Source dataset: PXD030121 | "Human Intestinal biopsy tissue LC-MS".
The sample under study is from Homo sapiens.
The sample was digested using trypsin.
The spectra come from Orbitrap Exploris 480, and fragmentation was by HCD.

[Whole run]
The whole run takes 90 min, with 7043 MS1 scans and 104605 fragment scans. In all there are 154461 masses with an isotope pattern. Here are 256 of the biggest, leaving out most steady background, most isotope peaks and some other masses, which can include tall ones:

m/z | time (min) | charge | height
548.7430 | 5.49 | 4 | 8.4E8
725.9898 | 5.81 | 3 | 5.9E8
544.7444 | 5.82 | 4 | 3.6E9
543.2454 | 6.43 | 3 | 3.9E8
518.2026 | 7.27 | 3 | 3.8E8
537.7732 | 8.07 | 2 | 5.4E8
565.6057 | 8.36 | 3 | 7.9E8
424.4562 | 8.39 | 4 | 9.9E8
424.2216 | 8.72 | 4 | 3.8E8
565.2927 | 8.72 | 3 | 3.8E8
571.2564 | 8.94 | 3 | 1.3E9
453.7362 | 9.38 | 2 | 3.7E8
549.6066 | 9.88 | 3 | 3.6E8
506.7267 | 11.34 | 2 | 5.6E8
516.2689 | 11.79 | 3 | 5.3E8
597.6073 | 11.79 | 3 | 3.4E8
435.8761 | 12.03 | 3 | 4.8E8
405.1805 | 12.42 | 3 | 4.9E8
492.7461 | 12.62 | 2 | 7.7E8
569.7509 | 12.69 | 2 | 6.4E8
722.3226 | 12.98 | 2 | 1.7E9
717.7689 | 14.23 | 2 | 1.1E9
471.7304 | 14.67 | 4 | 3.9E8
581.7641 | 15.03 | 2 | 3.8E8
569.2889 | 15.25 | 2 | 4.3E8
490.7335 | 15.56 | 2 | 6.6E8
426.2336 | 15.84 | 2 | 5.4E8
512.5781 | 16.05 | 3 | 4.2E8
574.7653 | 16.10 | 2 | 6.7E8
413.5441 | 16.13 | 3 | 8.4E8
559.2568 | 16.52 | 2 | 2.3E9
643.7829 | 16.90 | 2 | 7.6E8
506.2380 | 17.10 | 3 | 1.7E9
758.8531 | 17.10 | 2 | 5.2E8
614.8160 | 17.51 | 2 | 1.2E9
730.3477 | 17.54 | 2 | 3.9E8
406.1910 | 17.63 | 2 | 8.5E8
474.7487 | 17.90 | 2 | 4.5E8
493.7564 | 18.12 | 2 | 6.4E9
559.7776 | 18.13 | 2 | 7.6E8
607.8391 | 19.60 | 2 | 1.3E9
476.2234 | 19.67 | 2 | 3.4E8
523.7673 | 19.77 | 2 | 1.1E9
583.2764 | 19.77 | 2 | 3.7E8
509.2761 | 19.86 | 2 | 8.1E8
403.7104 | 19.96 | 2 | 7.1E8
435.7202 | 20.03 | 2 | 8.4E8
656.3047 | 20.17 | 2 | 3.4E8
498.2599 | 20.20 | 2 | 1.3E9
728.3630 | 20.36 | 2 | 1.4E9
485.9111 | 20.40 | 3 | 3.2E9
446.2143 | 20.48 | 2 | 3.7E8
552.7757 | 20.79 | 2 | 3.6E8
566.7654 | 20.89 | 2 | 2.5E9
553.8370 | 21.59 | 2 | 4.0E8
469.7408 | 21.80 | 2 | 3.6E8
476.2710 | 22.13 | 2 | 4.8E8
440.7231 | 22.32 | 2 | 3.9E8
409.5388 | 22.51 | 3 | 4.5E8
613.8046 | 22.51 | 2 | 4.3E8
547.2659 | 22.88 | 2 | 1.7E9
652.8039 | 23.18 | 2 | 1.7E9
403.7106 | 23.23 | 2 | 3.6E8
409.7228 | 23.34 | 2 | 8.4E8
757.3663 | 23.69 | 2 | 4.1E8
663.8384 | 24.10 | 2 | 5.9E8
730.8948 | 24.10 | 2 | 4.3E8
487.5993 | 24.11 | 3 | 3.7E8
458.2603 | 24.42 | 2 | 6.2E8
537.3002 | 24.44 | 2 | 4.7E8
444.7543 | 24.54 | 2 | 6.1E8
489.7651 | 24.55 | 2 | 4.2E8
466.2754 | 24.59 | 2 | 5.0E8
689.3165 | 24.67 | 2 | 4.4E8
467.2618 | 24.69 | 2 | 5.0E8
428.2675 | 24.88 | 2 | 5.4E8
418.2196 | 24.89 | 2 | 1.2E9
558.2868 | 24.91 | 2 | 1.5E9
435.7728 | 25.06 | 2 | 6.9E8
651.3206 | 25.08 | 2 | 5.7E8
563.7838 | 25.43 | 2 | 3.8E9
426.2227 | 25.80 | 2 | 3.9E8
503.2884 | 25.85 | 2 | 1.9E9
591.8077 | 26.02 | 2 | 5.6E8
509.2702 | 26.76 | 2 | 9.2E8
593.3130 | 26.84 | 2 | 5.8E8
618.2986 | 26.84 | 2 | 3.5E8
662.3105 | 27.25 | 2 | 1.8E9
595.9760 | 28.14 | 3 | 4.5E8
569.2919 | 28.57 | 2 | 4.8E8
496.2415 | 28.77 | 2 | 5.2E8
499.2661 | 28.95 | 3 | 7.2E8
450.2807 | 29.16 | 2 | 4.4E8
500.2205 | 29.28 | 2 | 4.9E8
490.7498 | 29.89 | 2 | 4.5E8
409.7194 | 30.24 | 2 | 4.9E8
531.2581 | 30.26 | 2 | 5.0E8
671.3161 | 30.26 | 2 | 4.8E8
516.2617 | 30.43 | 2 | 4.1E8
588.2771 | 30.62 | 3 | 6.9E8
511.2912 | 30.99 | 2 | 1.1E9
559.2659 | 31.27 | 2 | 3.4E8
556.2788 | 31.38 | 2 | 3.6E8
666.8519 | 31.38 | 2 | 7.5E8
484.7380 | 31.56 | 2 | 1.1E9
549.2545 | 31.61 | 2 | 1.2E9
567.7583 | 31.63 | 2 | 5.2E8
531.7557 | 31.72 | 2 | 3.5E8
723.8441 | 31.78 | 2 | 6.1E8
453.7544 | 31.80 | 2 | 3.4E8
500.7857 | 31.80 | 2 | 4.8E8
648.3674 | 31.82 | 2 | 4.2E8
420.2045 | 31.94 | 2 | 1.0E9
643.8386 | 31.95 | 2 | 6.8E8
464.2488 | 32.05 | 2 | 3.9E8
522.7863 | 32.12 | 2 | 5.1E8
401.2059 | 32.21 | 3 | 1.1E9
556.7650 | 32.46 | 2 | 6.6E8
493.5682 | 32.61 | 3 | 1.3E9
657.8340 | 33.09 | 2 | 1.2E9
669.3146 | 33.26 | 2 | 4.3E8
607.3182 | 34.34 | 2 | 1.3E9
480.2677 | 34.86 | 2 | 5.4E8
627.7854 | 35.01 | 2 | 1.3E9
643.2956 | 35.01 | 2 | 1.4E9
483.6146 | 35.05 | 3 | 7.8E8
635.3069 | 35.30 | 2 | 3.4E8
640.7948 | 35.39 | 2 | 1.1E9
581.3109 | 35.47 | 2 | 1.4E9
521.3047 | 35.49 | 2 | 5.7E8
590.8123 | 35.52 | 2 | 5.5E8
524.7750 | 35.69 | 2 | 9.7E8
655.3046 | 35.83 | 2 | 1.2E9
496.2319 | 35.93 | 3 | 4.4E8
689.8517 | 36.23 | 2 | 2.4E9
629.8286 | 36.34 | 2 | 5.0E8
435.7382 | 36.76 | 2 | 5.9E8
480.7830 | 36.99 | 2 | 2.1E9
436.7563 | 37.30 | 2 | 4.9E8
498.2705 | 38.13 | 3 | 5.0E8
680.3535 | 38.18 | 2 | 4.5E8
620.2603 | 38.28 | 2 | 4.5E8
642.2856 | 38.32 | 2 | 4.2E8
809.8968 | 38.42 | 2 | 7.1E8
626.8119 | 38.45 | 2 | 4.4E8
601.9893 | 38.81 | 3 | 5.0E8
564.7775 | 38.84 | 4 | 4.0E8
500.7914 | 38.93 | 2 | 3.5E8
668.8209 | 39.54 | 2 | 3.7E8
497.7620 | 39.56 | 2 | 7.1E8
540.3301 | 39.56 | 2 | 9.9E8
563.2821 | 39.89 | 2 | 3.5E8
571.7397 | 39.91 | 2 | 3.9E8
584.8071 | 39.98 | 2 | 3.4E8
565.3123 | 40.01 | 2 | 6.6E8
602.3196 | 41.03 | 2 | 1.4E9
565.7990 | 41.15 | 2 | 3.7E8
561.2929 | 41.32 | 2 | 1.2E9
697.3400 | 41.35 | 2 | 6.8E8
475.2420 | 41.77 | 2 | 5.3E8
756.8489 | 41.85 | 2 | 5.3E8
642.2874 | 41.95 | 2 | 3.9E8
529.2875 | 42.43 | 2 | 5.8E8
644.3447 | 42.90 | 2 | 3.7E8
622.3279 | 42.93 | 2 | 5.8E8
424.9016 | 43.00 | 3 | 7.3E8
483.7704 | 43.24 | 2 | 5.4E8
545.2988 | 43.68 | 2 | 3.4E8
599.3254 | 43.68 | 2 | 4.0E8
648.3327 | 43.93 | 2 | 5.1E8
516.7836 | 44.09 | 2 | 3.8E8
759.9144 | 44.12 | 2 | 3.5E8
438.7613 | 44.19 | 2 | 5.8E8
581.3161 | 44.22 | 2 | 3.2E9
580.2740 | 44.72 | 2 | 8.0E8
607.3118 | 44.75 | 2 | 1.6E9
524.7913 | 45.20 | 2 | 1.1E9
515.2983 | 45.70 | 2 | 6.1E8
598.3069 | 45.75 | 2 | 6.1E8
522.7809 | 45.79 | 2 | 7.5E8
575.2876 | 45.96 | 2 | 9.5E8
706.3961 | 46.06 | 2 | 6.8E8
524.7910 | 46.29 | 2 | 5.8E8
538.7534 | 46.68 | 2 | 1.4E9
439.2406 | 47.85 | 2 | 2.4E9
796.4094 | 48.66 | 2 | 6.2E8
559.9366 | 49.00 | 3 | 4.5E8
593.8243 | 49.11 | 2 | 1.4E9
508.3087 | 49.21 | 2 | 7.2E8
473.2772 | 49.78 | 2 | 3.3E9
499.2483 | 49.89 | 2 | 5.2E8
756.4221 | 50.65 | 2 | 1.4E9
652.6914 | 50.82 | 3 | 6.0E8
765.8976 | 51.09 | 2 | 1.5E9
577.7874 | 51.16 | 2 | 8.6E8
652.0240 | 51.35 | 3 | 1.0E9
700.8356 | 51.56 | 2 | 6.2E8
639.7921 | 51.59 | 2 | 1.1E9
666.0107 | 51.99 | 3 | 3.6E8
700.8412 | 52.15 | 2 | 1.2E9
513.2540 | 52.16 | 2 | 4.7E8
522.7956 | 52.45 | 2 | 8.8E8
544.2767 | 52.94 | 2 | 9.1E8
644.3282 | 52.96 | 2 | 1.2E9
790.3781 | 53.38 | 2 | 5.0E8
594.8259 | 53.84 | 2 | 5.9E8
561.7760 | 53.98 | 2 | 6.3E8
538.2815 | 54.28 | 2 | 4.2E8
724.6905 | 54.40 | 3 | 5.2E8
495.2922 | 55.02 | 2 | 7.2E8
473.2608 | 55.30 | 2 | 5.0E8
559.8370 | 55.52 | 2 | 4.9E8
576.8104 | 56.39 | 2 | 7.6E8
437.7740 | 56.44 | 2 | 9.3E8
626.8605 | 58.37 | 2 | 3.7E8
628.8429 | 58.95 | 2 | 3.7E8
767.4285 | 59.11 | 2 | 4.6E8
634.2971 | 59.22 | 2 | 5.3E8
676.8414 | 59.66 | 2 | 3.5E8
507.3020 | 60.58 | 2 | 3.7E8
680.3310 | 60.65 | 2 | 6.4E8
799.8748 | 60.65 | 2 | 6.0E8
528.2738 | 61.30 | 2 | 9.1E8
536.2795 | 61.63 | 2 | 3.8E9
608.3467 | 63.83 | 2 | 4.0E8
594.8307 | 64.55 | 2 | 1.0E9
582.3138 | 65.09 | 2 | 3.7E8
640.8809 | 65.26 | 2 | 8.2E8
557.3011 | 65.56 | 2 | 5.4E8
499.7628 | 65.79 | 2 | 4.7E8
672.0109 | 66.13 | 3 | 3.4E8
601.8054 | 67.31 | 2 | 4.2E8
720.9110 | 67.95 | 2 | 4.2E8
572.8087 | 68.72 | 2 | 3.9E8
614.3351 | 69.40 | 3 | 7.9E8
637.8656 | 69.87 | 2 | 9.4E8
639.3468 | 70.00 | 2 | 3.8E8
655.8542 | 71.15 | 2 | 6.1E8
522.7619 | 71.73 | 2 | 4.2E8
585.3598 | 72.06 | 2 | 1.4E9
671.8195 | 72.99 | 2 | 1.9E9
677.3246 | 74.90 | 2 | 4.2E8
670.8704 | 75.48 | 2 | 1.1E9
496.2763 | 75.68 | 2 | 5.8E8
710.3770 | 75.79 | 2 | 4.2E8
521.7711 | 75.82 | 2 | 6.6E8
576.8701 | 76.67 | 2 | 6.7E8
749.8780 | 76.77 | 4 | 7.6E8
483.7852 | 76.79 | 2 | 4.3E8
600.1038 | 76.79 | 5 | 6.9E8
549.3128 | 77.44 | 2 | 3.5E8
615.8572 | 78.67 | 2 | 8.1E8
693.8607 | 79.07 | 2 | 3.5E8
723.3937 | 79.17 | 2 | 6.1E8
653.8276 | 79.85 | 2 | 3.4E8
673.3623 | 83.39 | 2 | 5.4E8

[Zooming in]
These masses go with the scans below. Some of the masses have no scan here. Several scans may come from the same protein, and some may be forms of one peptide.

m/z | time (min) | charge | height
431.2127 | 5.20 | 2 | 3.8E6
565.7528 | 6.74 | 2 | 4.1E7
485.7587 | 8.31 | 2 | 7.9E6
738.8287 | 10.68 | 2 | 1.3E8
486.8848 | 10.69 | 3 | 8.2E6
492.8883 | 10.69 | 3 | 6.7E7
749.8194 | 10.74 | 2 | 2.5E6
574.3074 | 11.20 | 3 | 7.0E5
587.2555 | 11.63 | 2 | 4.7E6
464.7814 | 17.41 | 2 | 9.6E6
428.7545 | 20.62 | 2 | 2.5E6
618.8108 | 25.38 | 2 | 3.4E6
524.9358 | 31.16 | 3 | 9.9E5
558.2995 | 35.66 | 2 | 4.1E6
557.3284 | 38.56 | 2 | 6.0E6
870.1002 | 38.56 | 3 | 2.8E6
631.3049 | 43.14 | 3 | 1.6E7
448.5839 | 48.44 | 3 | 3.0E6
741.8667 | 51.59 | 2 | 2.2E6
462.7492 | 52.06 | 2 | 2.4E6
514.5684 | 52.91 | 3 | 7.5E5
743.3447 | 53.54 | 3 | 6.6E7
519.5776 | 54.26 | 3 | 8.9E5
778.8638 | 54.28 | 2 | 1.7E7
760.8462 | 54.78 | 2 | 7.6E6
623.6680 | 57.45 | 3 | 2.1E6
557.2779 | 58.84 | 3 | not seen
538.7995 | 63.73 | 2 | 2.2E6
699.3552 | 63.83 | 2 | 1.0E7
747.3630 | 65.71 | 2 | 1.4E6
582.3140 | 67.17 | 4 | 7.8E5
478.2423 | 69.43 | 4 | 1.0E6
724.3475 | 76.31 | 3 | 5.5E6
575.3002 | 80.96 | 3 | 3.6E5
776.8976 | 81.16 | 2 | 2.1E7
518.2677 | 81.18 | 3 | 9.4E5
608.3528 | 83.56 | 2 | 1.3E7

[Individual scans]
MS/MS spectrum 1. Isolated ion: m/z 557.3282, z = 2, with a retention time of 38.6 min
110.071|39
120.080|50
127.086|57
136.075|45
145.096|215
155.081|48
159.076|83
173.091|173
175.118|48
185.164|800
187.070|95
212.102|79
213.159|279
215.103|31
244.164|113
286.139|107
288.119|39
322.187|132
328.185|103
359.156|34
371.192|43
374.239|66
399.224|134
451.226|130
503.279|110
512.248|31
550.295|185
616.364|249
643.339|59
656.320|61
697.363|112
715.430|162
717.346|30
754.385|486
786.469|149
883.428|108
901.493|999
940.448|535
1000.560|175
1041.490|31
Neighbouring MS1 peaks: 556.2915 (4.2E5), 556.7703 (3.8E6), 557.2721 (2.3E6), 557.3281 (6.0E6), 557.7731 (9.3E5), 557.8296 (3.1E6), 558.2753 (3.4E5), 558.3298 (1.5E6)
Best match: IVDAVIEQVK [very high]
Peaks accounted for: 159.08 = DA-CO internal, 185.16 = a2, 187.07 = DA internal, 213.16 = b2, 215.10 = VD internal, 286.14 = VDA internal, 328.19 = b3, 371.19 = IEQ internal, 374.24 = y3, 399.22 = b4, 503.28 = y4, 616.36 = y5, 715.43 = y6, 786.47 = y7, 901.49 = y8, 1000.56 = y9
Apparently also in the isolation window: ATGEGFVEFR, 2+, precursor 556.77. Ions: 173.09 = b2, 175.12 = y1, 322.19 = y2, 359.16 = b4, 451.23 = y3, 550.30 = y4, 697.36 = y5, 754.39 = y6, 883.43 = y7, 940.45 = y8, 1041.49 = y9

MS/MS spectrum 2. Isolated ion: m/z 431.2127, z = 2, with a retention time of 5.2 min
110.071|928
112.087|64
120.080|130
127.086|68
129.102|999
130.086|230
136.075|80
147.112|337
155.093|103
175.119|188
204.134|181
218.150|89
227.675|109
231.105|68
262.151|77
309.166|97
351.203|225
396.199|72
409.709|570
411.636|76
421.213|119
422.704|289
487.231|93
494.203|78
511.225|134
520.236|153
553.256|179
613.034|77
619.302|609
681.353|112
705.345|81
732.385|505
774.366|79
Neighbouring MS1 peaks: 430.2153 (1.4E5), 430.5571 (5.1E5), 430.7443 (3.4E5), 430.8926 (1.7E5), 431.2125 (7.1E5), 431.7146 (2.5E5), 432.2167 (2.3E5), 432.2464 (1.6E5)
Best match: [Carbamyl]-HKSDFGK [high]
Peaks accounted for: 110.07 = H immonium, 120.08 = F immonium, 129.10 = y1-H2O, 130.09 = y1-NH3, 147.11 = y1, 204.13 = y2, 309.17 = b2, 351.20 = y3, 396.20 = b3, 422.70 = precursor-NH3++, 494.20 = b4-NH3, 511.23 = b4, 553.26 = y5, 681.35 = y6

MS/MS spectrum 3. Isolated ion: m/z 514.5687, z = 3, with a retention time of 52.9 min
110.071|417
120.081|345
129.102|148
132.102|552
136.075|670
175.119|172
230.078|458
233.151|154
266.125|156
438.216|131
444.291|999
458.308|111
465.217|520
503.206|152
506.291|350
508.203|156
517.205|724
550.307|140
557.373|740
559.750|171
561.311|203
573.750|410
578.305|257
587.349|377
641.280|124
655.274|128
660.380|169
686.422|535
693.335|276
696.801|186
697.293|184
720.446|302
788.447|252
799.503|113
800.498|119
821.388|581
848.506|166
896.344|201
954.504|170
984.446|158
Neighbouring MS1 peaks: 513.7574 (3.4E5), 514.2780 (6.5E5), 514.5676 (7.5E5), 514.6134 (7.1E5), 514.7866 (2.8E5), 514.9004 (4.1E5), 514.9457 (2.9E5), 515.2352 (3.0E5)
Best match: C[Carbamidomethyl]KDDEFTHLYTL [moderate]
Peaks accounted for: 110.07 = H immonium, 120.08 = F immonium, 132.10 = y1, 136.08 = Y immonium, 233.15 = y2, 508.20 = b8-H2O++, 517.21 = b8++, 573.75 = b9++, 655.27 = b10++, 696.80 = b11-H2O++, 697.29 = b11-NH3++, 896.34 = b7

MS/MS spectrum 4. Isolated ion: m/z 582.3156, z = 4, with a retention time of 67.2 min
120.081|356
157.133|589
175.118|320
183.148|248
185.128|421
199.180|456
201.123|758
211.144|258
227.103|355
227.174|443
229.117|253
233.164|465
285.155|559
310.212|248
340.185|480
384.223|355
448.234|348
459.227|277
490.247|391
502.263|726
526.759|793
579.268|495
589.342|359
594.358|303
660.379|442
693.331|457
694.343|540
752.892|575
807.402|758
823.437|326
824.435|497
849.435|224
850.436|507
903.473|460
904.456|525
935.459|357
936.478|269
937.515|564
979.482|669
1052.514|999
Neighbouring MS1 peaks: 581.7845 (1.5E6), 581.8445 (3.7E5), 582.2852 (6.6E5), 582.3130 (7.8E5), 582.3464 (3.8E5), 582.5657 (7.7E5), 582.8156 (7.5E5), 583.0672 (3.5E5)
Best match: NGIVPIVEPEILPDGDHDLKR [high]
Peaks accounted for: 175.12 = y1, 285.16 = b3, 310.21 = IVP internal, 340.19 = PEI internal, 384.22 = b4, 502.26 = y13+++, 526.76 = y9++, 594.36 = b6, 752.89 = y13++, 1052.51 = y9

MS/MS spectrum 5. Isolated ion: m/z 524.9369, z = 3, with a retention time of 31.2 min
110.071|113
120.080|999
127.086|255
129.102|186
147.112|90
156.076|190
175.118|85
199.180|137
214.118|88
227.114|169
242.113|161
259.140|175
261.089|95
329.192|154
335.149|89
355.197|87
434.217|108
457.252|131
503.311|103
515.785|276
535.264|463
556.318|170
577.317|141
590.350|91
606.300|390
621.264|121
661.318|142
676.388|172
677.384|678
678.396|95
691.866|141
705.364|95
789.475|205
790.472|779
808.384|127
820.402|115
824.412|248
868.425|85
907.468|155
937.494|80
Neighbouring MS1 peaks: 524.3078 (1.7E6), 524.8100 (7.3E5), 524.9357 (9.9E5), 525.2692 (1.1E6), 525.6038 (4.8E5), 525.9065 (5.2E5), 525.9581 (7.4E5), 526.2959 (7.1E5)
Best match: FPTHVK[Carbamyl]DVATVC[Carbamidomethyl]R [low] / [Carbamyl]-FPTHVKDVATVC[Carbamidomethyl]R [very low]
Positional isomers that this scan does not fully resolve.
Peaks accounted for under the best match: 110.07 = H immonium, 120.08 = F immonium, 175.12 = y1, 227.11 = b2-H2O, 335.15 = y2, 434.22 = y3, 535.26 = y4, 606.30 = y5, 705.36 = y6, 820.40 = y7, 868.43 = b7

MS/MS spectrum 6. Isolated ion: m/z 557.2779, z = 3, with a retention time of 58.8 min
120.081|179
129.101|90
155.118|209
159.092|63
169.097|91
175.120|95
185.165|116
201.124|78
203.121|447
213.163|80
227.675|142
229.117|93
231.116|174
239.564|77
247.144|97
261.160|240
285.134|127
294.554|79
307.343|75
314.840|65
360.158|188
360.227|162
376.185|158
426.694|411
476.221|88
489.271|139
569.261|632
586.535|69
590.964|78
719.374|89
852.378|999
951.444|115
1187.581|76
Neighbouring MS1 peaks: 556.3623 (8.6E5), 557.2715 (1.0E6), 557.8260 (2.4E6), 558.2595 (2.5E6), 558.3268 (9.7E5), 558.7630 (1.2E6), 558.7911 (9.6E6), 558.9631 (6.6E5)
Best match: VMEVFLVPADPHC[Carbamidomethyl]R [high]
Peaks accounted for: 120.08 = F immonium, 169.10 = PA internal, 175.12 = y1, 201.12 = EV-CO internal, 203.12 = a2, 229.12 = EV internal, 231.12 = b2, 247.14 = VF internal, 261.16 = FL internal, 285.13 = y4++, 360.16 = b3, 360.23 = VFL internal, 376.19 = EVF internal, 426.69 = y7++, 476.22 = y8++, 489.27 = EVFL internal, 569.26 = y4, 719.37 = b6, 852.38 = y7, 951.44 = y8

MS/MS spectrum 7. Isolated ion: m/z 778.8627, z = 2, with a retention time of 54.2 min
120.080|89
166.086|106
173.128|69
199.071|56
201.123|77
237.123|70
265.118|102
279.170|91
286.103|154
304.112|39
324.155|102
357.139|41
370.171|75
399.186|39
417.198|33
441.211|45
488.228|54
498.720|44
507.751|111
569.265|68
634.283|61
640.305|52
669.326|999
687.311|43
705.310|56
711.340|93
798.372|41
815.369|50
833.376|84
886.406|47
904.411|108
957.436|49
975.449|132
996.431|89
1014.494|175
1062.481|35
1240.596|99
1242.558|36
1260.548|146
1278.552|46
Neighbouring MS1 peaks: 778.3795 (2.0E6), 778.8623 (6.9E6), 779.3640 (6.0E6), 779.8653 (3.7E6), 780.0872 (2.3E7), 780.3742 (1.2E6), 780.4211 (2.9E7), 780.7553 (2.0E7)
Best match: YTPSGQAGAAASESLF [very high]
Peaks accounted for: 120.08 = F immonium, 166.09 = y1, 237.12 = a2, 265.12 = b2, 279.17 = y2, 286.10 = SES-H2O internal, 304.11 = SES internal, 370.17 = PSGQ internal, 417.20 = SESL internal, 441.21 = PSGQA internal, 634.28 = b6, 687.31 = b7-H2O, 815.37 = b9-H2O, 833.38 = b9, 886.41 = b10-H2O, 904.41 = b10, 957.44 = b11-H2O, 975.45 = b11, 1062.48 = b12, 1260.55 = b14-H2O, 1278.55 = b14

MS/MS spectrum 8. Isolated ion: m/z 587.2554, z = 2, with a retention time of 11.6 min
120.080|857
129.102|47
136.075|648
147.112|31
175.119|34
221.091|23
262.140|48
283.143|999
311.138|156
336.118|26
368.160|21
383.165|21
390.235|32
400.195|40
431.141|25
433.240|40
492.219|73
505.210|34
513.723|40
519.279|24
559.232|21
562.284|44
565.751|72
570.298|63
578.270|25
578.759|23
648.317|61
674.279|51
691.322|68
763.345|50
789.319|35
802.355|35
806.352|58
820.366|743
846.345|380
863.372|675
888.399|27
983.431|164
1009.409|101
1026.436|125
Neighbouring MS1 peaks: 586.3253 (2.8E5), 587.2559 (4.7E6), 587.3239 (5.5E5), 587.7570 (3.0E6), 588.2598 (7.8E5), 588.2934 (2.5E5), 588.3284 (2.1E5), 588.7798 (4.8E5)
Best match: FYGDEEK[Carbamyl]DK [high]
Peaks accounted for: 120.08 = F immonium, 129.10 = y1-H2O, 136.08 = Y immonium, 147.11 = y1, 221.09 = YG internal, 262.14 = y2, 283.14 = a2, 311.14 = b2, 336.12 = YGD internal, 368.16 = b3, 431.14 = GDEE internal, 433.24 = y3, 505.21 = y8-NH3++, 513.72 = y8++, 562.28 = y4, 691.32 = y5, 789.32 = y6-NH3, 806.35 = y6, 846.35 = y7-NH3, 863.37 = y7, 1026.44 = y8

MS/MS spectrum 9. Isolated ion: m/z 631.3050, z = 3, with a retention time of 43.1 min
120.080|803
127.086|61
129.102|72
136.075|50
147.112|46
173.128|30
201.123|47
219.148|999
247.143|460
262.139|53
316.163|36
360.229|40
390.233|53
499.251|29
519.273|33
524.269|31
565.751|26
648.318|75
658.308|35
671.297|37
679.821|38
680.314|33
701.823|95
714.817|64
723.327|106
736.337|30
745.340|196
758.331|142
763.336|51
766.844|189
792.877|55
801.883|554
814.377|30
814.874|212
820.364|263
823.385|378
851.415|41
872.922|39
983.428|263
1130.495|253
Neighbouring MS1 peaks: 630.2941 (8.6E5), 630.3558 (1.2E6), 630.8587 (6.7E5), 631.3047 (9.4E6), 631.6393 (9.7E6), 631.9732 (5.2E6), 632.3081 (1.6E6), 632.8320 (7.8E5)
Relative to scan 8, this peptide measures about 718.40 Da heavier. Recurring here: that scan's y1 and y2. Moved by the same mass, divided by the ion's charge: scan 8's y8++ to 872.92 (y15++ here).
Best match: FVLSSGK[Carbamyl]FYGDEEKDK [moderate]
Peaks accounted for: 120.08 = F immonium, 129.10 = y1-H2O, 136.08 = Y immonium, 147.11 = y1, 173.13 = LS-CO internal, 201.12 = LS internal, 219.15 = a2, 247.14 = b2, 262.14 = y2, 316.16 = SGK[Carbamyl] internal, 360.23 = b3, 390.23 = y3, 519.27 = y4, 565.75 = y9++, 648.32 = y5, 671.30 = y11-NH3++, 714.82 = y12-NH3++, 723.33 = y12++, 745.34 = y6-H2O, 758.33 = y13-NH3++, 763.34 = y6, 766.84 = y13++, 814.38 = y14-H2O++, 814.87 = y14-NH3++, 820.36 = y7, 823.39 = y14++, 872.92 = y15++, 983.43 = y8, 1130.50 = y9

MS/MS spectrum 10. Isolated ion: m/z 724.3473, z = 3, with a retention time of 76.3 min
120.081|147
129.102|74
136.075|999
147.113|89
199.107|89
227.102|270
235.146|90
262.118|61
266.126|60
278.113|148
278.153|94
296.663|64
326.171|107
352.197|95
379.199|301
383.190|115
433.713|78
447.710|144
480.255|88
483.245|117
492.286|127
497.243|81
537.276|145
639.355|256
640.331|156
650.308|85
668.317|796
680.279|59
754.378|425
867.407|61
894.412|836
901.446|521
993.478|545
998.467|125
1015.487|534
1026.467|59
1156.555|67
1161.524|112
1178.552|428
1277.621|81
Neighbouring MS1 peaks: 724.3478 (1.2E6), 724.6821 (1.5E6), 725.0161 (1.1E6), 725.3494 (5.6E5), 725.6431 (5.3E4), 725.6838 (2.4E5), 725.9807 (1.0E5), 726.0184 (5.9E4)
Best match: TLHQGMPEVYNFDFITMK [very high]
Peaks accounted for: 120.08 = F immonium, 129.10 = y1-H2O, 136.08 = Y immonium, 147.11 = y1, 199.11 = PE-CO internal, 227.10 = PE internal, 262.12 = NF internal, 266.13 = HQ internal, 278.11 = YN internal, 278.15 = y2, 326.17 = PEV internal, 352.20 = b3, 379.20 = y3, 383.19 = b7++, 447.71 = b8++, 480.26 = b4, 492.29 = y4, 497.24 = b9++, 537.28 = b5, 639.36 = y5, 650.31 = b6-H2O, 668.32 = b6, 754.38 = y6, 894.41 = b8, 901.45 = y7, 993.48 = b9, 998.47 = y8-NH3, 1015.49 = y8, 1161.52 = y9-NH3, 1178.55 = y9, 1277.62 = y10

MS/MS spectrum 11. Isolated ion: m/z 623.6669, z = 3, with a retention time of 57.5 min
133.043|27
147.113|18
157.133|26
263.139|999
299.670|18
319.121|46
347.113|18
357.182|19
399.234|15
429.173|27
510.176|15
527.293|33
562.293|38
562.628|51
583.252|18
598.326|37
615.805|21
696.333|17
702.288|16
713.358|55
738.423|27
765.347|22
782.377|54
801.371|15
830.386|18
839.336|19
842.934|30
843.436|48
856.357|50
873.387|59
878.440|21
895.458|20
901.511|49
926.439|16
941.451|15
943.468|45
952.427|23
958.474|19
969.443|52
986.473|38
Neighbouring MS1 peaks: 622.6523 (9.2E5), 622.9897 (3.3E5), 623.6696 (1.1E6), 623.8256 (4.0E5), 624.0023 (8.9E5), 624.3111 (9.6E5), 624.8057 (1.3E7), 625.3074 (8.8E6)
Best match: VRDINDNPPIFPESKK [very low]
Peaks accounted for: 147.11 = y1, 299.67 = b5++, 357.18 = b6++, 598.33 = b5, 696.33 = b6-NH3, 713.36 = b6

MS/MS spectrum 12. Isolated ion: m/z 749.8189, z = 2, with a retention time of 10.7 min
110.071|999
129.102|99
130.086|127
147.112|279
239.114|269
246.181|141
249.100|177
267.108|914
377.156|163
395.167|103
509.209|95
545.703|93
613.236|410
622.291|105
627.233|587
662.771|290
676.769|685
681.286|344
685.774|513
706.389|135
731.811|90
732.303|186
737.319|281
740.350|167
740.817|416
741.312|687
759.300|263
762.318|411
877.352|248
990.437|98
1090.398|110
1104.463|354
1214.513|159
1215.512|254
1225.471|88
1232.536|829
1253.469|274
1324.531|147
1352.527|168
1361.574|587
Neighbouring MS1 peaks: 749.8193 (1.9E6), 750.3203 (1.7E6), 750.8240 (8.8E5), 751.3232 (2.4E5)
Best match: HEQNIDC[Carbamidomethyl]GGGYVK and a sodium ion in place of a proton (+21.982 Da), position not fixed by the fragments [high]
Peaks accounted for: 110.07 = H immonium, 129.10 = y1-H2O, 130.09 = y1-NH3, 147.11 = y1, 239.11 = a2, 246.18 = y2, 249.10 = b2-H2O, 267.11 = b2, 377.16 = b3-H2O, 395.17 = b3, 509.21 = b4, 545.70 = b10++, 622.29 = b5, 627.23 = b11++, 676.77 = b12++, 681.29 = y12++, 740.82 = precursor-H2O++, 741.31 = precursor-NH3++, 759.30 = b6, 877.35 = y8, 990.44 = y9, 1090.40 = b10, 1104.46 = y10, 1214.51 = y11-H2O, 1215.51 = y11-NH3, 1225.47 = a11, 1232.54 = y11, 1253.47 = b11, 1324.53 = a12, 1352.53 = b12, 1361.57 = y12

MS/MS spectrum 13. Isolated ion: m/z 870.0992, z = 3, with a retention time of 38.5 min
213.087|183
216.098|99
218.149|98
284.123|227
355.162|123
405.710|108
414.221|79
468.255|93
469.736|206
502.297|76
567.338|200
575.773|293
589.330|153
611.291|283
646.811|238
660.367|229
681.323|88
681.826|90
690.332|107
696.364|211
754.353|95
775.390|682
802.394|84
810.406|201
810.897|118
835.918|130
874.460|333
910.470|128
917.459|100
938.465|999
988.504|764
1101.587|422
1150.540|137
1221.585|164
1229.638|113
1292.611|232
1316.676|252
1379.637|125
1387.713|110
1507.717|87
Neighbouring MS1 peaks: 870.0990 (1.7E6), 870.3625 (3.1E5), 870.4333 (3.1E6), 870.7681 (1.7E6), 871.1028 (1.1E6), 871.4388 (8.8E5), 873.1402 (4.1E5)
Best match: RPDVVENQPDAASQLNVDASGNLAK [very high]
Peaks accounted for: 213.09 = PD internal, 216.10 = SQ internal, 218.15 = y2, 284.12 = PDA internal, 355.16 = PDAA internal, 405.71 = b7++, 468.26 = b4, 469.74 = b8++, 502.30 = y5, 575.77 = b10++, 589.33 = y6, 611.29 = b11++, 646.81 = b12++, 660.37 = y7, 681.32 = b13-H2O++, 681.83 = b13-NH3++, 690.33 = b13++, 696.36 = b6, 754.35 = b14++, 775.39 = y8, 802.39 = b15-NH3++, 810.41 = b7, 810.90 = b15++, 835.92 = y17++, 874.46 = y9, 910.47 = a8, 917.46 = b17++, 938.47 = b8, 988.50 = y10, 1101.59 = y11, 1150.54 = b10, 1221.59 = b11, 1229.64 = y12, 1292.61 = b12, 1316.68 = y13, 1379.64 = b13, 1387.71 = y14, 1507.72 = b14

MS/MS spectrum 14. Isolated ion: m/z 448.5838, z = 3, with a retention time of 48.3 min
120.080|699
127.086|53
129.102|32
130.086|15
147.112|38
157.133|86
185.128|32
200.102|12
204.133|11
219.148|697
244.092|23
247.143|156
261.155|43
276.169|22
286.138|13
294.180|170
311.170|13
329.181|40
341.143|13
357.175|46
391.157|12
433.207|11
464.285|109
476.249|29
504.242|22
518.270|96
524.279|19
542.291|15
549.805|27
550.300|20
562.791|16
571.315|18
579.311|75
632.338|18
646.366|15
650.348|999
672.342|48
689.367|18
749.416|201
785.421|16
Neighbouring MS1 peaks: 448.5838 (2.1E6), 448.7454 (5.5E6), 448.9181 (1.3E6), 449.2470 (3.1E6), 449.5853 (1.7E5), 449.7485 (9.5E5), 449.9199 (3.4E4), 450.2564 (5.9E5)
Best match: ALQASALK[Carbamyl]AWGGK [low]
Peaks accounted for: 129.10 = y1-H2O, 130.09 = y1-NH3, 147.11 = y1, 157.13 = a2, 185.13 = b2, 204.13 = y2, 261.16 = y3, 518.27 = y5, 524.28 = b6-H2O, 542.29 = b6, 672.34 = y6-NH3, 689.37 = y6, 785.42 = y7-NH3

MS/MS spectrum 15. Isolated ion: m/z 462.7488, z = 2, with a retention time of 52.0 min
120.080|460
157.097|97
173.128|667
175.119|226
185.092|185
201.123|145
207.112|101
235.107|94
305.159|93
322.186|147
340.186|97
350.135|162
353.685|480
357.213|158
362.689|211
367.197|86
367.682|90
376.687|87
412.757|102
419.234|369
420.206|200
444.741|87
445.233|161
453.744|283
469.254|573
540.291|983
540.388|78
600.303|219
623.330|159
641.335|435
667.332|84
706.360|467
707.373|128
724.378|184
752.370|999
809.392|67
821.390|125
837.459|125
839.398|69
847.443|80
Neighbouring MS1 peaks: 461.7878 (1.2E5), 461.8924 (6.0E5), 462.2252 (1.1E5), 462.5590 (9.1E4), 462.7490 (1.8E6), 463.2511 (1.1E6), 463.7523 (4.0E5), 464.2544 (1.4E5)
Best match: SLT[Dehydrated]TAFFR [low] / SLTT[Dehydrated]AFFR [very low]
Positional isomers that this scan does not fully resolve.
Peaks accounted for under the best match: 120.08 = F immonium, 157.10 = T[Dehydrated]T-CO internal, 173.13 = a2, 175.12 = y1, 185.09 = T[Dehydrated]T internal, 201.12 = b2, 305.16 = y2-NH3, 322.19 = y2, 353.69 = y6-H2O++, 362.69 = y6++, 367.20 = b4-H2O, 419.23 = y7++, 453.74 = precursor-H2O++, 469.25 = y3, 540.29 = y4, 623.33 = y5-H2O, 641.34 = y5, 706.36 = y6-H2O, 724.38 = y6, 837.46 = y7

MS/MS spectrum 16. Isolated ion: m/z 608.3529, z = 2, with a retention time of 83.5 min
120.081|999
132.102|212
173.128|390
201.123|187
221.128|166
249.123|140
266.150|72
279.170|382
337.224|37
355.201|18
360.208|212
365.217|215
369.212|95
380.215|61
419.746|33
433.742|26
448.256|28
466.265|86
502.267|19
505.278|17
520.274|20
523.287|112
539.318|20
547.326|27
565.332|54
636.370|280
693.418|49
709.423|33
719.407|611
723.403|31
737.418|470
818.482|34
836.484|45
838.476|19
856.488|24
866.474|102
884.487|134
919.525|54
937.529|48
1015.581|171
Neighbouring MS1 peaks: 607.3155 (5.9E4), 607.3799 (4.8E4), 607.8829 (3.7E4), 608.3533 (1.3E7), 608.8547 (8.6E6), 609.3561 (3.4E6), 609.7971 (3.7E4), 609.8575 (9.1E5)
Best match: TVPPAVTGITFL [very high]
Peaks accounted for: 120.08 = F immonium, 132.10 = y1, 173.13 = a2, 201.12 = b2, 221.13 = TF-CO internal, 249.12 = TF internal, 266.15 = PPA internal, 279.17 = y2, 365.22 = VPPA internal, 369.21 = PAVT internal, 380.22 = y3, 448.26 = b5-H2O, 466.27 = b5, 523.29 = PPAVTG internal, 539.32 = PAVTGI internal, 547.33 = b6-H2O, 565.33 = b6, 723.40 = b8, 818.48 = b9-H2O, 836.48 = b9, 919.53 = b10-H2O, 937.53 = b10, 1015.58 = y10

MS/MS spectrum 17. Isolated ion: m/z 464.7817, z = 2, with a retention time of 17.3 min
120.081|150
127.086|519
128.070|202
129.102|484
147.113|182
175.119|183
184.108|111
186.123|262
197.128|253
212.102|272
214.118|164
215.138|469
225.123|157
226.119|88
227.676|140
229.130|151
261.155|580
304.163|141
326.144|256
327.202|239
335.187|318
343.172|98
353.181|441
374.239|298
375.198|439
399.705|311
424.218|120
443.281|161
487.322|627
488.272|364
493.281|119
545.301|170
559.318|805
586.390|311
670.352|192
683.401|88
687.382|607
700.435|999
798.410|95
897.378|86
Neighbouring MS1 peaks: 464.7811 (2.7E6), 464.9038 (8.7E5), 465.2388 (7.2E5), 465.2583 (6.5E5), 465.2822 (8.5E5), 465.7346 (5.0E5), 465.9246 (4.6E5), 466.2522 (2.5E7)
Best match: GK[Carbamyl]NVLINK [high]
Peaks accounted for: 129.10 = y1-H2O, 147.11 = y1, 212.10 = b2-NH3, 229.13 = b2, 261.16 = y2, 326.14 = b3-NH3, 327.20 = NVL internal, 343.17 = b3, 374.24 = y3, 487.32 = y4, 586.39 = y5, 700.44 = y6

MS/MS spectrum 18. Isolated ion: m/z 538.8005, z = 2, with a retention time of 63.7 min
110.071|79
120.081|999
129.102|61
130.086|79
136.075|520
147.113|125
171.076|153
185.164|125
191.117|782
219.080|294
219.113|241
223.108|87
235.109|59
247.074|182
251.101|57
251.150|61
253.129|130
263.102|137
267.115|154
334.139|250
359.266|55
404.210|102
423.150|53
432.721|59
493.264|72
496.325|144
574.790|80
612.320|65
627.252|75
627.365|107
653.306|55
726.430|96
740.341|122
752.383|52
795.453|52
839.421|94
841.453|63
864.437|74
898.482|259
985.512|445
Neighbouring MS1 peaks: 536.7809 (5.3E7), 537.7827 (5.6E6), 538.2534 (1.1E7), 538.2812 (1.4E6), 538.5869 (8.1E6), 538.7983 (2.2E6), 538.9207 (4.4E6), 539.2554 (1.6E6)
Best match: VLGPC[Carbamidomethyl]ALLPH [low]
Peaks accounted for: 110.07 = H immonium, 185.16 = a2, 253.13 = y2, 404.21 = y7++, 432.72 = y8++, 864.44 = y8

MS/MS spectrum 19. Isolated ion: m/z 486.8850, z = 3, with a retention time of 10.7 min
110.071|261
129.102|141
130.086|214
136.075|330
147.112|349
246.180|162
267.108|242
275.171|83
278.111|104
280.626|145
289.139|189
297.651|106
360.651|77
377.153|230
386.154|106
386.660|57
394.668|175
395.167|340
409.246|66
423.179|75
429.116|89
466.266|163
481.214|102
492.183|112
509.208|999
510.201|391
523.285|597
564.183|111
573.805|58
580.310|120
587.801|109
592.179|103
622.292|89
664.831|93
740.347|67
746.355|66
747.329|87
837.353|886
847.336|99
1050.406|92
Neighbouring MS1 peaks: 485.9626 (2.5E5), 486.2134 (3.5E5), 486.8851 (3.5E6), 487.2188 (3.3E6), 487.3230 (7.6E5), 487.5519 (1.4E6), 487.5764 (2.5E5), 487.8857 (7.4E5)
Compared with scan 12, this peptide measures about 39.99 Da lighter. The peaks in common include that scan's b2, b3, b4, b5, y1 and y2. Moved by the same mass: scan 12's b10 to 1050.41, y8 to 837.35.
Best match: HEQNID[Dehydrated]C[Carbamidomethyl]GGGYVK [high]
Peaks accounted for: 110.07 = H immonium, 129.10 = y1-H2O, 130.09 = y1-NH3, 136.08 = Y immonium, 147.11 = y1, 246.18 = y2, 267.11 = b2, 278.11 = GGY internal, 377.15 = b3-H2O, 395.17 = b3, 409.25 = y3, 466.27 = y4, 481.21 = precursor-NH3+++, 492.18 = b4-NH3, 509.21 = b4, 523.29 = y5, 580.31 = y6, 622.29 = b5, 740.35 = y7, 837.35 = y8, 1050.41 = b10

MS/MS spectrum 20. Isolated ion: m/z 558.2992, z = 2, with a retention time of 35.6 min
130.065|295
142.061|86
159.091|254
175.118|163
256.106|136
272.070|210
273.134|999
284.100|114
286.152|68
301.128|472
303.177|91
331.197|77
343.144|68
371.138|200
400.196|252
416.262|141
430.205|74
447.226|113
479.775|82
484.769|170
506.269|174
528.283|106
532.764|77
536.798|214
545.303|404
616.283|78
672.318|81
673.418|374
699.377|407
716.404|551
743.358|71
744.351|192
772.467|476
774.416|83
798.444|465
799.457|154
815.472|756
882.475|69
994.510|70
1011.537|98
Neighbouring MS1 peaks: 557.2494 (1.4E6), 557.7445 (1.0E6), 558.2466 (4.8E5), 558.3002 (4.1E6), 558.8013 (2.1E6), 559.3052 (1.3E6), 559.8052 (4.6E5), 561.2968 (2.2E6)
Best match: NWVK[Carbamyl]ELQR [high]
Peaks accounted for: 159.09 = W immonium, 175.12 = y1, 273.13 = a2, 284.10 = b2-NH3, 286.15 = b4++, 301.13 = b2, 303.18 = y2, 400.20 = b3, 416.26 = y3, 545.30 = y4, 699.38 = y5-NH3, 716.40 = y5, 798.44 = y6-NH3, 815.47 = y6

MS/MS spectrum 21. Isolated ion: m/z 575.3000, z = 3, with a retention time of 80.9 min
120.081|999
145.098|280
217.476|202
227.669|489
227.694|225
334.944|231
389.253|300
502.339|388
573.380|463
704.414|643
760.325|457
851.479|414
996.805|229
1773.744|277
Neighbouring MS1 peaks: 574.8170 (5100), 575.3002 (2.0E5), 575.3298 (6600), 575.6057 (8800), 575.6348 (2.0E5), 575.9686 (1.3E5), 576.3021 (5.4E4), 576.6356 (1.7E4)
Best match: TAMNVNEIFMAIAK[Carbamyl]K [very low]
Peaks accounted for: 120.08 = F immonium, 145.10 = a2, 389.25 = y3, 502.34 = y4, 573.38 = y5, 704.41 = y6, 760.33 = b7, 851.48 = y7

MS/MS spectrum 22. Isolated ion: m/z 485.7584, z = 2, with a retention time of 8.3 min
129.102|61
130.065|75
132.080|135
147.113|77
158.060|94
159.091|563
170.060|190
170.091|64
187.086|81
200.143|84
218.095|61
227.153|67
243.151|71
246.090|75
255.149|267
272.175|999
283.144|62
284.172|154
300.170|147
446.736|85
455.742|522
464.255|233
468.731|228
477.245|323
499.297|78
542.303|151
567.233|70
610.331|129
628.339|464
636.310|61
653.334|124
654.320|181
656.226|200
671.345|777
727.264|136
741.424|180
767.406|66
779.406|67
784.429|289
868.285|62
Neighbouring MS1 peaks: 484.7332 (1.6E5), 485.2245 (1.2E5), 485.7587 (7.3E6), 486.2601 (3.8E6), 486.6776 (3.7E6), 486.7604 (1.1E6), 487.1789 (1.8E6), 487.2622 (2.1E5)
Best match: WIESK[Carbamyl]HK [high]
Peaks accounted for: 129.10 = y1-H2O, 147.11 = y1, 159.09 = W immonium, 272.18 = a2, 284.17 = y2, 300.17 = b2, 477.25 = precursor-NH3++, 542.30 = y4, 653.33 = y5-H2O, 654.32 = y5-NH3, 671.35 = y5, 767.41 = y6-NH3, 784.43 = y6

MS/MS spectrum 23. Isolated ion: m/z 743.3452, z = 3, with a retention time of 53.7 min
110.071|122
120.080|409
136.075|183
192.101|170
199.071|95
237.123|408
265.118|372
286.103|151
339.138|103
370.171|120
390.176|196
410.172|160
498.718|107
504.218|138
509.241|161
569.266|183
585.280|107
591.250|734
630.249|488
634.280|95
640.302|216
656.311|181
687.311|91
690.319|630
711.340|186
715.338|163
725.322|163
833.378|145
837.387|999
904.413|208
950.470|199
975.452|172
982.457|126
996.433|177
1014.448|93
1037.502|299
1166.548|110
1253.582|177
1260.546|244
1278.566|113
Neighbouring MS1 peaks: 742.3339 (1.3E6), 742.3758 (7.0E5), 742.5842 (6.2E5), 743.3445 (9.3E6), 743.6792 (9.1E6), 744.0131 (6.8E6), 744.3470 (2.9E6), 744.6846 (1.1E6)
Compared with scan 7, this peptide measures about 671.30 Da heavier. Shared peaks include scan 7's b2, b6, b9, b10, b11 and b14. Moved by the same mass: scan 7's y1 to 837.39 (y7 here), y2 to 950.47 (y8 here).
Best match: YTPSGQAGAAASESLFVSNHAY [very high]
Peaks accounted for: 110.07 = H immonium, 120.08 = F immonium, 136.08 = Y immonium, 237.12 = a2, 265.12 = b2, 339.14 = SNH internal, 370.17 = PSGQ internal, 390.18 = y3, 504.22 = y4, 591.25 = y5, 634.28 = b6, 687.31 = b7-H2O, 690.32 = y6, 833.38 = b9, 837.39 = y7, 904.41 = b10, 950.47 = y8, 975.45 = b11, 982.46 = y20++, 1037.50 = y9, 1166.55 = y10, 1253.58 = y11, 1260.55 = b14-H2O, 1278.57 = b14

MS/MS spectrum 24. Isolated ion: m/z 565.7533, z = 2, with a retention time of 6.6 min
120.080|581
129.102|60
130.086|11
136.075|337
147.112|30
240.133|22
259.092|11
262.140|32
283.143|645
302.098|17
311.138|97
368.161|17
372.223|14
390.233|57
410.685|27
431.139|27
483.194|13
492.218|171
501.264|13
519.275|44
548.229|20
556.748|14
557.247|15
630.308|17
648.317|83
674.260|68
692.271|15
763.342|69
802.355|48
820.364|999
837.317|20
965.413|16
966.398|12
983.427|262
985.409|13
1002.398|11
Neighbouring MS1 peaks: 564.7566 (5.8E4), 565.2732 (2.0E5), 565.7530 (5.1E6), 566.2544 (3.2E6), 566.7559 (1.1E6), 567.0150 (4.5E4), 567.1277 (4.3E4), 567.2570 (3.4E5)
Compared with scan 8, the neutral mass is about 43.00 Da lighter. Shared peaks include that scan's b2, b3, y1 and y2. Moved by the same mass: scan 8's y3 to 390.23, y4 to 519.28, y5 to 648.32, y6 to 763.34, y7 to 820.36.
Best match: FYGDEEKDK [very high]
Peaks accounted for: 120.08 = F immonium, 129.10 = y1-H2O, 130.09 = y1-NH3, 136.08 = Y immonium, 147.11 = y1, 259.09 = EE internal, 262.14 = y2, 283.14 = a2, 302.10 = GDE internal, 311.14 = b2, 368.16 = b3, 372.22 = y3-H2O, 390.23 = y3, 410.69 = y7++, 431.14 = GDEE internal, 492.22 = y8++, 501.26 = y4-H2O, 519.28 = y4, 556.75 = precursor-H2O++, 557.25 = precursor-H2O++ isotope, 630.31 = y5-H2O, 648.32 = y5, 763.34 = y6, 802.36 = y7-H2O, 820.36 = y7, 965.41 = y8-H2O, 983.43 = y8

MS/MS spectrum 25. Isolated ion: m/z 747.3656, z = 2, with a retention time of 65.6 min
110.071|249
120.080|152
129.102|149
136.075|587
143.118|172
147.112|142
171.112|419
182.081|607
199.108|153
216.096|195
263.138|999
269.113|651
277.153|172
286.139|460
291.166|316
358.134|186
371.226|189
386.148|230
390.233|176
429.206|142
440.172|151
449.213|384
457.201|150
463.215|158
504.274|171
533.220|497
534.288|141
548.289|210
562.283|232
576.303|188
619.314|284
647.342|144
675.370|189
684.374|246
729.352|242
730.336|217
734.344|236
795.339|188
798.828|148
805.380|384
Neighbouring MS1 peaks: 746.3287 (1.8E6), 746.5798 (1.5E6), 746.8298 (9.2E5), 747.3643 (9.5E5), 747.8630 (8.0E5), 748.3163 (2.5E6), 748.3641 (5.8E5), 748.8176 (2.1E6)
Best match: VADIYLASQYTSY [high]
Peaks accounted for: 136.08 = Y immonium, 143.12 = a2, 171.11 = b2, 182.08 = y1, 269.11 = y2, 286.14 = b3, 463.22 = ADIY internal, 533.22 = y4, 534.29 = a5, 562.28 = b5, 675.37 = b6

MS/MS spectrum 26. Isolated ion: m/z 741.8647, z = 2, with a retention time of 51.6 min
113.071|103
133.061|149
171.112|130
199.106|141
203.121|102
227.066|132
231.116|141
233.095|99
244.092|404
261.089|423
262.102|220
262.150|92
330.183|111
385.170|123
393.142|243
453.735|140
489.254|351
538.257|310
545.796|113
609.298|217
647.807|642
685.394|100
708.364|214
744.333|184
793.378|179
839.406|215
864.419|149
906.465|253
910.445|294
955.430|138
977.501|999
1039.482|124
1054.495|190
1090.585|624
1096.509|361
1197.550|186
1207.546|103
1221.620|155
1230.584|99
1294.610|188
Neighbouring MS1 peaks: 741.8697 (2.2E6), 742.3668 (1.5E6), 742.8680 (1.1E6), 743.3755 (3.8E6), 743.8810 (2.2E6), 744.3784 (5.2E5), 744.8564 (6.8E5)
Best match: IGEHTPSALAIMEN [very high]
Peaks accounted for: 133.06 = y1, 171.11 = b2, 199.11 = TP internal, 233.10 = ME-CO internal, 244.09 = y2-H2O, 261.09 = ME internal, 262.10 = y2, 393.14 = y3, 453.74 = b9++, 489.25 = b10++, 538.26 = b5, 545.80 = b11++, 647.81 = y12-H2O++, 793.38 = b8, 906.47 = b9, 977.50 = b10, 1090.59 = b11, 1221.62 = b12, 1294.61 = y12-H2O

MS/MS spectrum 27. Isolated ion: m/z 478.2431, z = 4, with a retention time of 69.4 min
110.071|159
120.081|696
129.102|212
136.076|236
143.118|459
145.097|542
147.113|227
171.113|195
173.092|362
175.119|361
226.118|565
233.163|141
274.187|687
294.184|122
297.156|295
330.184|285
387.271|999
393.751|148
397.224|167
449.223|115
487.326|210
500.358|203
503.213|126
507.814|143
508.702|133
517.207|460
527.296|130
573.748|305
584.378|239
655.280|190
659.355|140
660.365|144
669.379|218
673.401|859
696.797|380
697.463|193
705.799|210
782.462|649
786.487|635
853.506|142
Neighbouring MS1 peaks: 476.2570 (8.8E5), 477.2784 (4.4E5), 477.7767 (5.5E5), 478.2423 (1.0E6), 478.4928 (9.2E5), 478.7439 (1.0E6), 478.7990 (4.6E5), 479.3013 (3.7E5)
Best match: C[Carbamidomethyl]KDDEFTHLYTLIVR [very high]
Peaks accounted for: 110.07 = H immonium, 120.08 = F immonium, 136.08 = Y immonium, 175.12 = y1, 274.19 = y2, 387.27 = y3, 500.36 = y4, 507.81 = y8++, 517.21 = b8++, 573.75 = b9++, 584.38 = y5-NH3, 655.28 = b10++, 696.80 = b11-H2O++, 705.80 = b11++

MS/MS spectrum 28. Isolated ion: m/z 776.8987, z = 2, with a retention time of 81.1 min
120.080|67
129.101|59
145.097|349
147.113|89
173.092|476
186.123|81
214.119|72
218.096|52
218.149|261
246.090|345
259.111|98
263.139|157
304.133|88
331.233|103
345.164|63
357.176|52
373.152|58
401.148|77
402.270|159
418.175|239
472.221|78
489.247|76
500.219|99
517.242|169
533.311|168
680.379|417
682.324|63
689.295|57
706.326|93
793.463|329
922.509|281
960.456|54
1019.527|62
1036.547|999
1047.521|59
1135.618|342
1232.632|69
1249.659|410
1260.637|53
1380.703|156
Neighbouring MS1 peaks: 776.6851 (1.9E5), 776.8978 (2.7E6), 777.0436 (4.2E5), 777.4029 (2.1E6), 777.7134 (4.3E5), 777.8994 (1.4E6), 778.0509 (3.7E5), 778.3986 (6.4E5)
Best match: TAMNVNEIFMAIAK [very high]
Peaks accounted for: 120.08 = F immonium, 129.10 = y1-H2O, 145.10 = a2, 147.11 = y1, 173.09 = b2, 186.12 = NV-CO internal, 214.12 = NV internal, 218.10 = MN-CO internal, 218.15 = y2, 246.09 = MN internal, 304.13 = b3, 331.23 = y3, 357.18 = NEI internal, 401.15 = b4-NH3, 402.27 = y4, 418.18 = b4, 489.25 = a5, 500.22 = b5-NH3, 517.24 = b5, 533.31 = y5, 680.38 = y6, 793.46 = y7, 922.51 = y8, 1019.53 = y9-NH3, 1036.55 = y9, 1135.62 = y10, 1232.63 = y11-NH3, 1249.66 = y11, 1380.70 = y12

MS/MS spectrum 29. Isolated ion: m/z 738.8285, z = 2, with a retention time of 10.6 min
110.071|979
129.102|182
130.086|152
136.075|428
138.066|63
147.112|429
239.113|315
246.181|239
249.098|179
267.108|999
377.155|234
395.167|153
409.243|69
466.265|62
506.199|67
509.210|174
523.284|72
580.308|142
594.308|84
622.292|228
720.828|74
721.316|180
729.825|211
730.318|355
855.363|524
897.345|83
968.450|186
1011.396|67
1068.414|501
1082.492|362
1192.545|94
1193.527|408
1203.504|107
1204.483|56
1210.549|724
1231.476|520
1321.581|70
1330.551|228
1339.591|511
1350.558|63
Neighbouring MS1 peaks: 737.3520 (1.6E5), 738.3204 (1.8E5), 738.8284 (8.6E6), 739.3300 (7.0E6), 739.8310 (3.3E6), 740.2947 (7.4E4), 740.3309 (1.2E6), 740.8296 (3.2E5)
Relative to scan 19, the neutral mass is about 18.01 Da heavier. Shared peaks include that scan's b4, b5, y1, y2, y3, y4, y5 and y6. Moved by the same mass: that scan's b10 to 1068.41, y8 to 855.36.
Best match: HEQNIDC[Carbamidomethyl]GGGYVK [very high]
Peaks accounted for: 110.07 = H immonium, 129.10 = y1-H2O, 130.09 = y1-NH3, 136.08 = Y immonium, 147.11 = y1, 239.11 = a2, 246.18 = y2, 249.10 = b2-H2O, 267.11 = b2, 377.16 = b3-H2O, 395.17 = b3, 409.24 = y3, 466.27 = y4, 506.20 = b9++, 509.21 = b4, 523.28 = y5, 580.31 = y6, 622.29 = b5, 729.83 = precursor-H2O++, 730.32 = precursor-NH3++, 855.36 = y8, 897.35 = b7, 968.45 = y9, 1011.40 = b9, 1068.41 = b10, 1082.49 = y10, 1192.55 = y11-H2O, 1193.53 = y11-NH3, 1210.55 = y11, 1231.48 = b11, 1321.58 = y12-H2O, 1330.55 = b12, 1339.59 = y12

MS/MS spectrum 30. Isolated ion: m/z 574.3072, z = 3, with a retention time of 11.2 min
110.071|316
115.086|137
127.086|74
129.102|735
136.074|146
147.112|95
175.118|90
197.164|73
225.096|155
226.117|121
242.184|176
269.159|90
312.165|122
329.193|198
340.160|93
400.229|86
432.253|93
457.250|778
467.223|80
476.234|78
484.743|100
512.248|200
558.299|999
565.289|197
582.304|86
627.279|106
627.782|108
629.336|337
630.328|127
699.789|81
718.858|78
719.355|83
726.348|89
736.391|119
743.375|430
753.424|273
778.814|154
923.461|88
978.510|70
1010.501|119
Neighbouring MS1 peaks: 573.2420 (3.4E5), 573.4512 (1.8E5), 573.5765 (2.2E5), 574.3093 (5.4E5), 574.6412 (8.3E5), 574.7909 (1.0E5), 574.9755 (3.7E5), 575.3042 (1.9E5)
Best match: KLPK[Carbamyl]NEPQNATGAPGR [high]
Peaks accounted for: 175.12 = y1, 226.12 = PQ internal, 242.18 = b2, 269.16 = PK[Carbamyl] internal, 312.17 = y3-NH3, 329.19 = y3, 340.16 = PQN internal, 400.23 = y4, 457.25 = y5, 476.23 = y10-NH3++, 484.74 = y10++, 558.30 = y6, 582.30 = b10++, 629.34 = y7, 726.35 = y8-NH3, 736.39 = b6-NH3, 743.38 = y8, 753.42 = b6

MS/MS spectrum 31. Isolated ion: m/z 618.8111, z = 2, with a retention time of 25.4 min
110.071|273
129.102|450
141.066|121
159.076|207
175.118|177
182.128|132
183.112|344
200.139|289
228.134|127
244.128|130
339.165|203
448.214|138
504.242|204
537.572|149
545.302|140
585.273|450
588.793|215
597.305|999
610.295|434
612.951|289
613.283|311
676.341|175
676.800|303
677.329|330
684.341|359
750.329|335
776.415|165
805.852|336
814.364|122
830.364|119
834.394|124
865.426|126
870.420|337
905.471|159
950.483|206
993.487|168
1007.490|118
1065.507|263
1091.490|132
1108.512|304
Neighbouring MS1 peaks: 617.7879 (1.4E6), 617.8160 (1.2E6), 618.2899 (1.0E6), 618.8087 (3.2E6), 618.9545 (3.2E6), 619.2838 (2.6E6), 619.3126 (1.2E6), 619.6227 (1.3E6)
Best match: KDGADFAK[Carbamyl]WR [low]
Peaks accounted for: 175.12 = y1, 244.13 = b2, 610.30 = precursor-NH3++, 865.43 = y6, 993.49 = y8, 1091.49 = y9-NH3, 1108.51 = y9

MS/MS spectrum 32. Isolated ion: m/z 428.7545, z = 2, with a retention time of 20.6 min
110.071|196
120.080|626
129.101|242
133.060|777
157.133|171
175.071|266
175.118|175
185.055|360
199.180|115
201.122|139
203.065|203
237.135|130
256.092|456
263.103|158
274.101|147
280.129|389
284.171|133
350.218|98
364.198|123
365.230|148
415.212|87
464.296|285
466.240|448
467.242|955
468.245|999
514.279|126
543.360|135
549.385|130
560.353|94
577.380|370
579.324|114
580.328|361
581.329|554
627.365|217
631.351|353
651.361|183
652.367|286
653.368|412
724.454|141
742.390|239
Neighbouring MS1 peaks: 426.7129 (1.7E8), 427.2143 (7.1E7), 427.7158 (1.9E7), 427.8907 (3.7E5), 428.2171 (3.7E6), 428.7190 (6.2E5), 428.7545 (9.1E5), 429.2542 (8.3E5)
Best match: KVHVIFN [high]
Peaks accounted for: 110.07 = H immonium, 120.08 = F immonium, 133.06 = y1, 263.10 = y2-NH3, 280.13 = y2, 350.22 = HVI internal, 365.23 = b3, 464.30 = b4, 549.39 = a5, 560.35 = b5-NH3, 577.38 = b5, 724.45 = b6

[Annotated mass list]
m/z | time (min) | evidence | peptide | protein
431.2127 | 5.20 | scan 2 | [Carbamyl]-HKSDFGK | CALR
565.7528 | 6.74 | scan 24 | FYGDEEKDK | CALR
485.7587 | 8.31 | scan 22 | WIESK[Carbamyl]HK | CALR
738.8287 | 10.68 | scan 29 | HEQNIDC[Carbamidomethyl]GGGYVK | CALR
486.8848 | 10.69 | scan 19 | HEQNID[Dehydrated]C[Carbamidomethyl]GGGYVK | CALR
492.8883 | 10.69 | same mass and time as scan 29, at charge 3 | HEQNIDC[Carbamidomethyl]GGGYVK | CALR
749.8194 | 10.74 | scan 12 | HEQNIDC[Carbamidomethyl]GGGYVK, carrying a sodium ion in place of a proton (+21.982 Da) at an undetermined site | CALR
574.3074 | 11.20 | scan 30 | KLPK[Carbamyl]NEPQNATGAPGR | RAB5C
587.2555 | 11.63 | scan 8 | FYGDEEK[Carbamyl]DK | CALR
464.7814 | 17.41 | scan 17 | GK[Carbamyl]NVLINK | CALR
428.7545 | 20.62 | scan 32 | KVHVIFN | CALR
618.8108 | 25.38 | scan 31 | KDGADFAK[Carbamyl]WR (only a guess) | ALDOA (or a close relative), if the peptide is right
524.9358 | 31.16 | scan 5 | FPTHVK[Carbamyl]DVATVC[Carbamidomethyl]R (site uncertain) | MAT2B
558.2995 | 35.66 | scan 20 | NWVK[Carbamyl]ELQR | RAB5C (or a close relative)
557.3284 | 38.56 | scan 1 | IVDAVIEQVK | AKAP13
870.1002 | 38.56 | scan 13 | RPDVVENQPDAASQLNVDASGNLAK | MAT2B
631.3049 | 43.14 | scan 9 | FVLSSGK[Carbamyl]FYGDEEKDK (uncertain) | CALR, if the peptide is right
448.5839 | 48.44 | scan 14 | ALQASALK[Carbamyl]AWGGK (only a guess) | ALDOA, if the peptide is right
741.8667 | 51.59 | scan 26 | IGEHTPSALAIMEN | ALDOA
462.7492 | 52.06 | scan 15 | SLT[Dehydrated]TAFFR (site uncertain) | RAB27A (or a close relative)
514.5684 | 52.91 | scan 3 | C[Carbamidomethyl]KDDEFTHLYTL (uncertain) | CALR, if the peptide is right
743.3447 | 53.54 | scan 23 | YTPSGQAGAAASESLFVSNHAY | ALDOA
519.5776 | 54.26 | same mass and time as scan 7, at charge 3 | YTPSGQAGAAASESLF | ALDOA
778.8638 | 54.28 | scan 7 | YTPSGQAGAAASESLF | ALDOA
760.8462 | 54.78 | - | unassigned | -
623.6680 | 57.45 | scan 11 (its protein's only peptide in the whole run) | VRDINDNPPIFPESKK (only a guess) | PCDHA13, if the peptide is right (rests on one peptide)
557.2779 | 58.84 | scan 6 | VMEVFLVPADPHC[Carbamidomethyl]R | USP4
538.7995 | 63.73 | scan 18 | VLGPC[Carbamidomethyl]ALLPH (only a guess) | NDUFAF3, if the peptide is right
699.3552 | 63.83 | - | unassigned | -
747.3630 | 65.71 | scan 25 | VADIYLASQYTSY | PLBD1
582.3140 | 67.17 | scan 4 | NGIVPIVEPEILPDGDHDLKR | ALDOA (or a close relative)
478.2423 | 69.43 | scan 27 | C[Carbamidomethyl]KDDEFTHLYTLIVR | CALR
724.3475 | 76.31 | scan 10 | TLHQGMPEVYNFDFITMK | PLBD1
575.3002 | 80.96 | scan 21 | TAMNVNEIFMAIAK[Carbamyl]K (only a guess) | RAB5C, if the peptide is right
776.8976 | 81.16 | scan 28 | TAMNVNEIFMAIAK | RAB5C
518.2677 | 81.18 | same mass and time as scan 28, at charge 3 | TAMNVNEIFMAIAK | RAB5C
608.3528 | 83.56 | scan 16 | TVPPAVTGITFL | ALDOA

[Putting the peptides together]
- Scans 2, 8, 12, 17, 19, 22, 24, 27, 29 and 32: 7 peptides of Calreticulin (CALR, P27797). These scans cover residues 37-48, 56-64, 99-111, 143-149, 152-159 and 163-177 of its 417 residues. Scans 3 and 9 may belong here too.
- Scans 4, 7, 16, 23 and 26: 5 peptides of Fructose-bisphosphate aldolase A (ALDOA, P04075). These scans cover residues 154-167, 181-201, 260-271 and 343-364 of its 364 residues. 1 of the peptides could also come from a close relative. Scans 14 and 31 may belong here too.
- Scans 5 and 13: 2 peptides of Methionine adenosyltransferase 2 subunit beta (MAT2B, Q9NZL9). These scans cover residues 98-122 and 220-232 of its 334 residues.
- Scans 10 and 25: 2 peptides of Phospholipase B-like 1 (PLBD1, Q6P4A8). These scans cover residues 494-506 and 528-545 of its 553 residues.
- Scans 20, 28 and 30: 3 peptides of Ras-related protein Rab-5C (RAB5C, P51148). These scans cover residues 114-121 and 167-196 of its 216 residues. 1 of the peptides could also come from a close relative. Scan 21 may belong here too.